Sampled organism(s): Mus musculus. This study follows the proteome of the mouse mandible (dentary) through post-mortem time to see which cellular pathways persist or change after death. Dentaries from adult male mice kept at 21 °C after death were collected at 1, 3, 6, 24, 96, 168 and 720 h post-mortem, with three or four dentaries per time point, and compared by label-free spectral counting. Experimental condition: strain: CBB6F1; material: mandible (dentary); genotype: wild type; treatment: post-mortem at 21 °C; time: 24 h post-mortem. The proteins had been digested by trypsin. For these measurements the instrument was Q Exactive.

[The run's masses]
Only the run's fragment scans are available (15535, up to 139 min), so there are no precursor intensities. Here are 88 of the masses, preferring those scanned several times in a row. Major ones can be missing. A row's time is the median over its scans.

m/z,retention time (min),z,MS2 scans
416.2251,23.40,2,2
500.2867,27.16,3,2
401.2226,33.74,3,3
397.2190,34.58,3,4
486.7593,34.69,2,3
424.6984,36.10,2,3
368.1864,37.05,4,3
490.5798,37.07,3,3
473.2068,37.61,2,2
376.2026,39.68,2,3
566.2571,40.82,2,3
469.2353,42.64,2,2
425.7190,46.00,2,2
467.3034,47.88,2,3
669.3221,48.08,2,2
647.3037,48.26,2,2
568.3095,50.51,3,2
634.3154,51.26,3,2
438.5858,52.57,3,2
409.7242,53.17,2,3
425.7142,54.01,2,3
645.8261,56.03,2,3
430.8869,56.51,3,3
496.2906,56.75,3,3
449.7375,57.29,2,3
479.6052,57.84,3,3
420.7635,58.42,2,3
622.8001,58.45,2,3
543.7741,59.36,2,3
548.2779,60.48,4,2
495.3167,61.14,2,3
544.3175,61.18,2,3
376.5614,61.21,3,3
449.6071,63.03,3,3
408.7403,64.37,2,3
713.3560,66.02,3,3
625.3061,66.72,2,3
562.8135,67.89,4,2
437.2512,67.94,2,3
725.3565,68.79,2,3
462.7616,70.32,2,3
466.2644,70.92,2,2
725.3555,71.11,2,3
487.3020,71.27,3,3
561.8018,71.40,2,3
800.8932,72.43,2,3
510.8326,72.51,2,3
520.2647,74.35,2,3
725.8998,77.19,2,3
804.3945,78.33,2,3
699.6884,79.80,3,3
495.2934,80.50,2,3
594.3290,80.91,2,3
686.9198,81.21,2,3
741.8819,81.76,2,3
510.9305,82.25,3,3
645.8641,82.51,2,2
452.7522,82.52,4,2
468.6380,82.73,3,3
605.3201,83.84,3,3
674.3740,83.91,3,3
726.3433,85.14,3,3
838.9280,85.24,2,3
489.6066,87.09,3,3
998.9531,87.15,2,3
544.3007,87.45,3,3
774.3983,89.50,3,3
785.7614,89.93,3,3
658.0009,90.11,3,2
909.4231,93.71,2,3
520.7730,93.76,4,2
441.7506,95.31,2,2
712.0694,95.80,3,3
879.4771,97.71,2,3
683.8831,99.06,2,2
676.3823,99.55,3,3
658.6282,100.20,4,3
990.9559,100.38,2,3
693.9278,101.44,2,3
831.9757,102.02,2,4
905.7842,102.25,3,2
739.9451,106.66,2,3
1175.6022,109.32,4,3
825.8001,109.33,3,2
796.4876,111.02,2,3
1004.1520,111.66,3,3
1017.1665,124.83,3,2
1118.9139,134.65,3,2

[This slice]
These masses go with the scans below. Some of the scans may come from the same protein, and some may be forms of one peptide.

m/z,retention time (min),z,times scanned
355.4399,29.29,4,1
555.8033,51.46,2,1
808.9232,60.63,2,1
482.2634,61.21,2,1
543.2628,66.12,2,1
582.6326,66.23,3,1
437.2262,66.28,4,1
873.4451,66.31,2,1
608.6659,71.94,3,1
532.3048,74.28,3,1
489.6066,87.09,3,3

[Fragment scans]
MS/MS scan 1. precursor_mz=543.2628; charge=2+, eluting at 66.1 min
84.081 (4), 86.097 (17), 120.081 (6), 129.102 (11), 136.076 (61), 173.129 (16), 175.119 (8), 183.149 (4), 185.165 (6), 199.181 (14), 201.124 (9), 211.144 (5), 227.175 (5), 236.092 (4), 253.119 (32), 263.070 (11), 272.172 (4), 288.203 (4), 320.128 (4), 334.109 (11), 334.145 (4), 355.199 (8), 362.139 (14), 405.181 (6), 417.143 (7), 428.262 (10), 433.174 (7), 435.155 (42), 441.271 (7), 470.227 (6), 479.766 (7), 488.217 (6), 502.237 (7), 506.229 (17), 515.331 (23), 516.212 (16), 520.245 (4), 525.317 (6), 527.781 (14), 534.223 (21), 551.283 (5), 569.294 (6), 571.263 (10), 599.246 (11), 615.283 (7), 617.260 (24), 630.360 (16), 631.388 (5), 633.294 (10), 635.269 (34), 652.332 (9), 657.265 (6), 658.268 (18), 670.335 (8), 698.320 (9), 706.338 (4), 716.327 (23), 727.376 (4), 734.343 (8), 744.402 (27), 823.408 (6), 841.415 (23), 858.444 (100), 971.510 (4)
ID: TVTAM(+15.99)DVVYA (confident, 99%)
From: Histone H4 (H4c1, P62806)
Ions assigned:
136.076	imm. Y
173.129	a2
201.124	b2
253.119	y2
320.128	internal TAM(+15.99)
334.109	internal AM(+15.99)D
355.199	b4-H2O
362.139	internal M(+15.99)DV
433.174	internal AM(+15.99)DV
435.155	internal TAM(+15.99)D
502.237	b5-H2O
520.245	b5
617.260	b6-H2O
635.269	b6
716.327	b7-H2O
734.343	b7

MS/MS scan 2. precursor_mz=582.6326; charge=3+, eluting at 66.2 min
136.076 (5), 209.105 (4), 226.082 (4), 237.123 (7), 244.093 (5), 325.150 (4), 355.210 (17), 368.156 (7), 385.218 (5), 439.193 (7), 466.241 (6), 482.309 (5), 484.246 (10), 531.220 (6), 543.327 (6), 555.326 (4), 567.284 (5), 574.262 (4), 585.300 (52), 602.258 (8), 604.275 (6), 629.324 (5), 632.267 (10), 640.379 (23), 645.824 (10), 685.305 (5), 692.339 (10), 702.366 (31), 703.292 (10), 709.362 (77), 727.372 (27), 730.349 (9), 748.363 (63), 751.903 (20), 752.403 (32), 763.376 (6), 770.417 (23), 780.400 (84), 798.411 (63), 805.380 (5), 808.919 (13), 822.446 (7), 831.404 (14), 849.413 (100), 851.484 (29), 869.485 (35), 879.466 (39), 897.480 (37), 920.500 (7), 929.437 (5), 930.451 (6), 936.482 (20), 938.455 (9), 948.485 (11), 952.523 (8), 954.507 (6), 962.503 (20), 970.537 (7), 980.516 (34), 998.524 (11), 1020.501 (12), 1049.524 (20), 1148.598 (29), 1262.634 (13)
ID: ENVIRDAVTYTEHAK (confident, 99%)
From: Histone H4 (H4c1, P62806)
Ions assigned:
136.076	imm. Y
209.105	internal HA
226.082	b2-H2O
244.093	b2
325.150	b3-H2O
355.210	y3
368.156	internal TEH
385.218	internal IRD
439.193	internal TEHA
466.241	y4-H2O
484.246	y4
531.220	internal YTEH
567.284	y5-H2O
585.300	y5
645.824	y11++
702.366	y12++
709.362	b6-H2O
727.372	b6
730.349	y6-H2O
748.363	y6
751.903	y13++
752.403	y13++ isotope
770.417	a7
780.400	b7-H2O
798.411	b7
808.919	y14++
831.404	y7-H2O
849.413	y7
869.485	a8
879.466	b8-H2O
897.480	b8
948.485	y8
970.537	a9
980.516	b9-H2O
998.524	b9
1262.634	b11

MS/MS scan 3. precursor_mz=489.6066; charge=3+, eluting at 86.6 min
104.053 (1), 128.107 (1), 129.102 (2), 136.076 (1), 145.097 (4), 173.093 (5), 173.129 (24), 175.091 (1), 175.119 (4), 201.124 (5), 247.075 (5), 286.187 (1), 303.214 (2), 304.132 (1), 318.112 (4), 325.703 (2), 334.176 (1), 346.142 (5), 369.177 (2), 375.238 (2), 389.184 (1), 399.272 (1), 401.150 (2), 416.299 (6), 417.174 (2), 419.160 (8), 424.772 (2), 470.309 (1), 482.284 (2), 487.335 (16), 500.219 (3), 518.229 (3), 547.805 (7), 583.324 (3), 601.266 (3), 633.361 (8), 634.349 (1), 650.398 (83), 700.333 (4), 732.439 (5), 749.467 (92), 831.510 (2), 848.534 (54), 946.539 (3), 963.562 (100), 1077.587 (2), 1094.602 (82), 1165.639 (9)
ID: TVTAMDVVYALKR (confident, 99%)
From: Histone H4 (H4c1, P62806)
Ions assigned:
104.053	imm. M
136.076	imm. Y
145.097	internal TA-CO
173.093	internal TA
173.129	a2
175.119	y1
201.124	b2
247.075	internal MD
286.187	y2-NH3
303.214	y2
304.132	internal TAM
318.112	internal AMD
325.703	y5++
334.176	internal VYA
346.142	internal MDV
375.238	y6++
399.272	y3-NH3
416.299	y3
419.160	internal TAMD
424.772	y7++
470.309	y4-NH3
482.284	y8++
487.335	y4
547.805	y9++
583.324	y10++
601.266	b6-H2O
650.398	y5
700.333	b7-H2O
732.439	y6-NH3
749.467	y6
831.510	y7-NH3
848.534	y7
946.539	y8-NH3
963.562	y8
1077.587	y9-NH3
1094.602	y9
1165.639	y10

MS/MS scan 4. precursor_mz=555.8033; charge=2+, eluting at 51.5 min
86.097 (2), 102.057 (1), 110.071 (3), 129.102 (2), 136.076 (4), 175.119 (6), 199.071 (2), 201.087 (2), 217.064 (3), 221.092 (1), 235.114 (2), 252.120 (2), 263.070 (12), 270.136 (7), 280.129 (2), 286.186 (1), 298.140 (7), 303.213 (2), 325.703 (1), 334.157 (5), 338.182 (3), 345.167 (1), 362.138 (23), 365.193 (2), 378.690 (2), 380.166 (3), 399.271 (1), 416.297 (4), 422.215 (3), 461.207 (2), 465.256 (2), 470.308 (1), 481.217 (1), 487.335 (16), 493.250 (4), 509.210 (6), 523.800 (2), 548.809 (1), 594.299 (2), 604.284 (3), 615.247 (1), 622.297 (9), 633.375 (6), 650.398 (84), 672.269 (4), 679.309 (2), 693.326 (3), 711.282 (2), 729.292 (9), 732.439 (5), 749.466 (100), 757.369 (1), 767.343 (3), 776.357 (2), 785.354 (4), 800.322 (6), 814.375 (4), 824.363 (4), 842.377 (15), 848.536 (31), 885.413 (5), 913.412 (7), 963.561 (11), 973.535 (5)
Compared with scan 3, this peptide measures about 356.21 Da lighter. Recurring here: that scan's y2, y3, y4, y5, y5++, y6, y7 and y8.
ID: M(+15.99)DVVYALKR (confident, 99%)
From: Histone H4 (H4c1, P62806)
Ions assigned:
86.097	imm. L/I
136.076	imm. Y
175.119	y1
199.071	b2-CH4SO
263.070	b2
286.186	y2-NH3
298.140	b3-CH4SO
303.213	y2
325.703	y5++
362.138	b3
399.271	y3-NH3
416.297	y3
461.207	b4
470.308	y4-NH3
487.335	y4
523.800	precursor-CH4SO++
633.375	y5-NH3
650.398	y5
732.439	y6-NH3
749.466	y6
848.536	y7
963.561	y8

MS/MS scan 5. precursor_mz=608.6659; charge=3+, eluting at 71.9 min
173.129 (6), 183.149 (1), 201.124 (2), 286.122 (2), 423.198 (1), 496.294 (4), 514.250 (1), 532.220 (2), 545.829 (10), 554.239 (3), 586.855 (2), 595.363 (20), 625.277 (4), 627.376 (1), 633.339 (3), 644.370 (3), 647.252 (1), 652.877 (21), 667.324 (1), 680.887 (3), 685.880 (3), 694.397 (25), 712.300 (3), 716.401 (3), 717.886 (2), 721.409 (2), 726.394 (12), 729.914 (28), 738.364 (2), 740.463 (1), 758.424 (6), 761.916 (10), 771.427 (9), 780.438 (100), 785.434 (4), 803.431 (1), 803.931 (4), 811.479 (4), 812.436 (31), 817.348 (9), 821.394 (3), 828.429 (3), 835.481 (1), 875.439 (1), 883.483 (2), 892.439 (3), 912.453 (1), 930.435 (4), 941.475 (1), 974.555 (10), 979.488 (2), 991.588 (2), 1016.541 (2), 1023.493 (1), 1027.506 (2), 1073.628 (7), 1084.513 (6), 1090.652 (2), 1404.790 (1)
Relative to scan 3, this peptide measures about 357.18 Da heavier. Recurring here: scan 3's b2. Moved by the same mass, divided by the ion's charge: scan 3's y9++ to 726.394 (y12++ here), y10++ to 761.916 (y13++ here).
ID: TVTAM(+15.99)DVVYALKRQGR (probable, 90%)
From: Histone H4 (H4c1, P62806)
Ions assigned:
173.129	a2
201.124	b2
496.294	y8++
545.829	y9++
586.855	y10-NH3++
595.363	y10++
627.376	y5-NH3
652.877	y11++
694.397	y12-CH4SO++
717.886	y12-NH3++
726.394	y12++
729.914	y13-CH4SO++
761.916	y13++
780.438	y14-CH4SO++
803.431	y14-H2O++
803.931	y14-NH3++
812.436	y14++
974.555	y8-NH3
991.588	y8
1073.628	y9-NH3
1090.652	y9

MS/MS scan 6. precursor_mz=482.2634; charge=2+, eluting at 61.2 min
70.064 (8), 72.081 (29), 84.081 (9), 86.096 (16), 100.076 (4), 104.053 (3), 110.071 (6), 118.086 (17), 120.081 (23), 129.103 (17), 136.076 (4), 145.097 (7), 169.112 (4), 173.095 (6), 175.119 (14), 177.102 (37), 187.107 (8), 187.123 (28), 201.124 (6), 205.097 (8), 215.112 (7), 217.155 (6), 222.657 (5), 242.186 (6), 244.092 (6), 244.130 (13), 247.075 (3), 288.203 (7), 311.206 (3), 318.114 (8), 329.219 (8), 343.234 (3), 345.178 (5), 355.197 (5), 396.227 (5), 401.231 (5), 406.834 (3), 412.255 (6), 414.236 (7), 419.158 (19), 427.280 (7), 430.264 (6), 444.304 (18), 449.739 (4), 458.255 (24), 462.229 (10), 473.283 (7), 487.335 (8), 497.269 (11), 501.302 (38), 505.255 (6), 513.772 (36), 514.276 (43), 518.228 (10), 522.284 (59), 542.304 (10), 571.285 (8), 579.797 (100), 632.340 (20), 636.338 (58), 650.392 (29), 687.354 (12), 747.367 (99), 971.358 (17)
ID: KTVTAMDVV (confident, 99%)
From: Histone H4 (H4c1, P62806)
Ions assigned:
72.081	imm. V
84.081	imm. K-NH3
100.076	y1-H2O
104.053	imm. M
118.086	y1
217.155	y2
311.206	b3-H2O
329.219	b3
412.255	b4-H2O
419.158	internal TAMD
430.264	b4
501.302	b5
632.340	b6
747.367	b7

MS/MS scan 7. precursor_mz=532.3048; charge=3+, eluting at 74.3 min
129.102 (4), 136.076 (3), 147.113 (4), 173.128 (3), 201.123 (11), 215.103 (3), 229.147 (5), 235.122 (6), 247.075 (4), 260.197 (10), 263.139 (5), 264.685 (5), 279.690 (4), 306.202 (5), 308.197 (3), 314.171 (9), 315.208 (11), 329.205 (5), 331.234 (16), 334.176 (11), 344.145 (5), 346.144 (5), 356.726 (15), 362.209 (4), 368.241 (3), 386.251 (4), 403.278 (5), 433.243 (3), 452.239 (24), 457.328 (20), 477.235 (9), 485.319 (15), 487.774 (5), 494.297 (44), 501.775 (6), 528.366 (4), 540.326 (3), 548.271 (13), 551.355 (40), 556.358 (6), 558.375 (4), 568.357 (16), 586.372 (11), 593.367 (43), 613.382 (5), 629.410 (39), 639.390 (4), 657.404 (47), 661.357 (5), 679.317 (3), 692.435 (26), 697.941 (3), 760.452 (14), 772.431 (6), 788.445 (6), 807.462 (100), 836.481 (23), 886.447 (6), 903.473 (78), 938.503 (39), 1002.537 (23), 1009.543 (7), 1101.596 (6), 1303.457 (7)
ID: RKTVTAMDVVYALK (confident, 99%)
From: Histone H4 (H4c1, P62806)
Ions assigned:
129.102	y1-H2O
136.076	imm. Y
147.113	y1
173.128	internal TV-CO
201.123	internal TV
215.103	internal DV
247.075	internal MD
260.197	y2
263.139	internal VY
314.171	internal DVV
329.205	b6++
331.234	y3
334.176	internal VYA
346.144	internal MDV
362.209	internal VVY
368.241	b3-H2O
386.251	b3
433.243	internal VVYA
452.239	b8++
457.328	a4
477.235	internal DVVY
485.319	b4
494.297	y4
501.775	b9++
558.375	a5
568.357	b5-H2O
586.372	b5
593.367	y5
629.410	a6
639.390	b6-H2O
657.404	b6
692.435	y6
760.452	a7
788.445	b7
807.462	y7
886.447	b8-NH3
903.473	b8
938.503	y8
1002.537	b9
1009.543	y9

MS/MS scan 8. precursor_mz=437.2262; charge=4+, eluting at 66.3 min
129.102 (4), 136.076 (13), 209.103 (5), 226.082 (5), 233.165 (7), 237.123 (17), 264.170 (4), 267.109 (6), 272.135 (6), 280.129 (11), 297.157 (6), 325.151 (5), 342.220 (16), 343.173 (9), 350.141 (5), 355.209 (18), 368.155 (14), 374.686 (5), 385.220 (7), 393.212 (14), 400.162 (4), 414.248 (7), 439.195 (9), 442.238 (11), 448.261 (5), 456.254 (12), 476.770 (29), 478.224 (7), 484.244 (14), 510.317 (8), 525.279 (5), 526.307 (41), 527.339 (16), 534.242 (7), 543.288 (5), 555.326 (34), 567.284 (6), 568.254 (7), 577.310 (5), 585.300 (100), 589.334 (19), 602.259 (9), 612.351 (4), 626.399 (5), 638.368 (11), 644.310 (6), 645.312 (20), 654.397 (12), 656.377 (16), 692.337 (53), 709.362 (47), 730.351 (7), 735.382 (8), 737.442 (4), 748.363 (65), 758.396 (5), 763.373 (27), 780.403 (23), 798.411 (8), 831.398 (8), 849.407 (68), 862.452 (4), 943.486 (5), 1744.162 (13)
The same neutral mass as scan 2, in a different charge state and at about the same time. Recurring here: scan 2's b7, y3, y4, y5, y6 and y7.
ID: ENVIRDAVTYTEHAK (confident, 99%)
From: Histone H4 (H4c1, P62806)
Ions assigned:
129.102	y1-H2O
136.076	imm. Y
209.103	internal HA
226.082	b2-H2O
267.109	internal EH
272.135	internal RD
325.151	b3-H2O
343.173	internal RDA
355.209	y3
368.155	internal TEH
374.686	y6++
385.220	internal IRD
439.195	internal TEHA
442.238	internal RDAV
456.254	b4
484.244	y4
567.284	y5-H2O
585.300	y5
612.351	b5
709.362	b6-H2O
730.351	y6-H2O
748.363	y6
780.403	b7-H2O
798.411	b7
831.398	y7-H2O
849.407	y7

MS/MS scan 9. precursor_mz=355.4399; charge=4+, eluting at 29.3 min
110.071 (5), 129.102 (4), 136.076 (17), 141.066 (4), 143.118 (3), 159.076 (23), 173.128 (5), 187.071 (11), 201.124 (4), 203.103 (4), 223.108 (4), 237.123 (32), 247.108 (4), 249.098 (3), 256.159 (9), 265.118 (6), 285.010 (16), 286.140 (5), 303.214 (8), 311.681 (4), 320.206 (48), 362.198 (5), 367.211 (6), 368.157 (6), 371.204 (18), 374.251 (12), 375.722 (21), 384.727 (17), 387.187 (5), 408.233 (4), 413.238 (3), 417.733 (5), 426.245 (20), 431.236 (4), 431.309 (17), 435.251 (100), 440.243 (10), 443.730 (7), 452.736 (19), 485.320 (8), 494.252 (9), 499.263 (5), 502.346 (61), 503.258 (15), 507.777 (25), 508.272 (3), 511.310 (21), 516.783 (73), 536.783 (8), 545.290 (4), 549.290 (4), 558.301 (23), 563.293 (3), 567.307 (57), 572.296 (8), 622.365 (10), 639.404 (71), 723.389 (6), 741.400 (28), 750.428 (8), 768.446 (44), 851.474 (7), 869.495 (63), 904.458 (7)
ID: DAVTYTEHAKRK (confident, 99%)
From: Histone H4 (H4c1, P62806)
Ions assigned:
110.071	imm. H
129.102	y1-H2O
136.076	imm. Y
159.076	a2
173.128	internal VT-CO
187.071	b2
201.124	internal VT
237.123	internal TY-CO
247.108	internal TY-H2O
265.118	internal TY
286.140	b3
303.214	y2
320.206	y5++
368.157	internal TEH
375.722	y6-H2O++
384.727	y6++
387.187	b4
426.245	y7-H2O++
431.309	y3
435.251	y7++
485.320	y4-NH3
502.346	y4
507.777	y8-H2O++
508.272	y8-NH3++
516.783	y8++
558.301	y9-H2O++
567.307	y9++
639.404	y5
768.446	y6
869.495	y7

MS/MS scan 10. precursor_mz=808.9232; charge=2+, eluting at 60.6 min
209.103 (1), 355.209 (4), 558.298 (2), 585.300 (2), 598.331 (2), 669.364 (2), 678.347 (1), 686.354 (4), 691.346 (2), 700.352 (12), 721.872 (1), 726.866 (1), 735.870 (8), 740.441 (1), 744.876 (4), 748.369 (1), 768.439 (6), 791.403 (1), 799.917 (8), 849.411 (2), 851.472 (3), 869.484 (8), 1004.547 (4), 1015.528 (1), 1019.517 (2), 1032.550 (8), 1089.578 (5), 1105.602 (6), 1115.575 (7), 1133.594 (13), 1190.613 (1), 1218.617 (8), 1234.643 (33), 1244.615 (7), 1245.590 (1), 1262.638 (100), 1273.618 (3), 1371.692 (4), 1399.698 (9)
Compared with scan 8, the neutral mass is about 129.04 Da lighter. The peaks in common include that scan's y3, y5, y6 and y7. Moved by the same mass: scan 8's b7 to 669.364 (b6 here).
ID: NVIRDAVTYTEHAK (confident, 99%)
From: Histone H4 (H4c1, P62806)
Ions assigned:
209.103	internal HA
355.209	y3
558.298	b10-H2O++
585.300	y5
598.331	b5
669.364	b6
691.346	b12-H2O++
700.352	b12++
726.866	b13-H2O++
735.870	b13++
740.441	a7
748.369	y6
768.439	b7
799.917	precursor-H2O++
849.411	y7
851.472	b8-H2O
869.484	b8
1004.547	a9
1015.528	b9-NH3
1019.517	y9
1032.550	b9
1105.602	a10
1115.575	b10-H2O
1133.594	b10
1234.643	a11
1262.638	b11
1273.618	y11-NH3
1399.698	b12

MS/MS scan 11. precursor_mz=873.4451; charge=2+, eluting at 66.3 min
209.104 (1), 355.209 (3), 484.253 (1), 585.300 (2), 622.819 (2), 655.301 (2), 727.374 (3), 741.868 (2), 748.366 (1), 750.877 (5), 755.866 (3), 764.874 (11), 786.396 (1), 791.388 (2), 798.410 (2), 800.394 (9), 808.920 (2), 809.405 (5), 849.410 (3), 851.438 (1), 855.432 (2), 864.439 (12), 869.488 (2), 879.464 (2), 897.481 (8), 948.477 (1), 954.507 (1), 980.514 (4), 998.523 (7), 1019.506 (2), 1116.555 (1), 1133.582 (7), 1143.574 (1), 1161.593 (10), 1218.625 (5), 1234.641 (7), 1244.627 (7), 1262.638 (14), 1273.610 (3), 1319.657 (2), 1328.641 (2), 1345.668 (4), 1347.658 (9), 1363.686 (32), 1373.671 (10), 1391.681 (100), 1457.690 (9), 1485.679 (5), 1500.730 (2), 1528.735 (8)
Same neutral mass as scan 8, in a different charge state and at about the same time. The peaks in common include scan 8's b7, y3, y4, y5, y6 and y7.
ID: ENVIRDAVTYTEHAK (confident, 99%)
From: Histone H4 (H4c1, P62806)
Ions assigned:
209.104	internal HA
355.209	y3
484.253	y4
585.300	y5
622.819	b11-H2O++
727.374	b6
748.366	y6
755.866	b13-H2O++
764.874	b13++
791.388	b14-H2O++
798.410	b7
800.394	b14++
808.920	y14++
849.410	y7
864.439	precursor-H2O++
869.488	a8
879.464	b8-H2O
897.481	b8
948.477	y8
980.514	b9-H2O
998.523	b9
1019.506	y9
1143.574	b10-H2O
1161.593	b10
1234.641	a11
1244.627	b11-H2O
1262.638	b11
1273.610	y11-NH3
1363.686	a12
1373.671	b12-H2O
1391.681	b12
1528.735	b13

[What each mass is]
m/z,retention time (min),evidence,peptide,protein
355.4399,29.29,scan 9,DAVTYTEHAKRK,H4c1
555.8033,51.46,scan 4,M(+15.99)DVVYALKR,H4c1
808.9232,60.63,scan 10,NVIRDAVTYTEHAK,H4c1
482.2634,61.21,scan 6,KTVTAMDVV,H4c1
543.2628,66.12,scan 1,TVTAM(+15.99)DVVYA,H4c1
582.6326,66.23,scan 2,ENVIRDAVTYTEHAK,H4c1
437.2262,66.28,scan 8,ENVIRDAVTYTEHAK,H4c1
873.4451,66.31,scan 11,ENVIRDAVTYTEHAK,H4c1
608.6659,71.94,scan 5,TVTAM(+15.99)DVVYALKRQGR,H4c1
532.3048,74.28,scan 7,RKTVTAMDVVYALK,H4c1
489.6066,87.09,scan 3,TVTAMDVVYALKR,H4c1

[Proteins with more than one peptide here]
- Scans 1, 2, 3, 4, 5, 6, 7, 8, 9, 10 and 11: 9 peptides of Histone H4 (H4c1, P62806). These scans cover residues 64-96 of its 103 residues.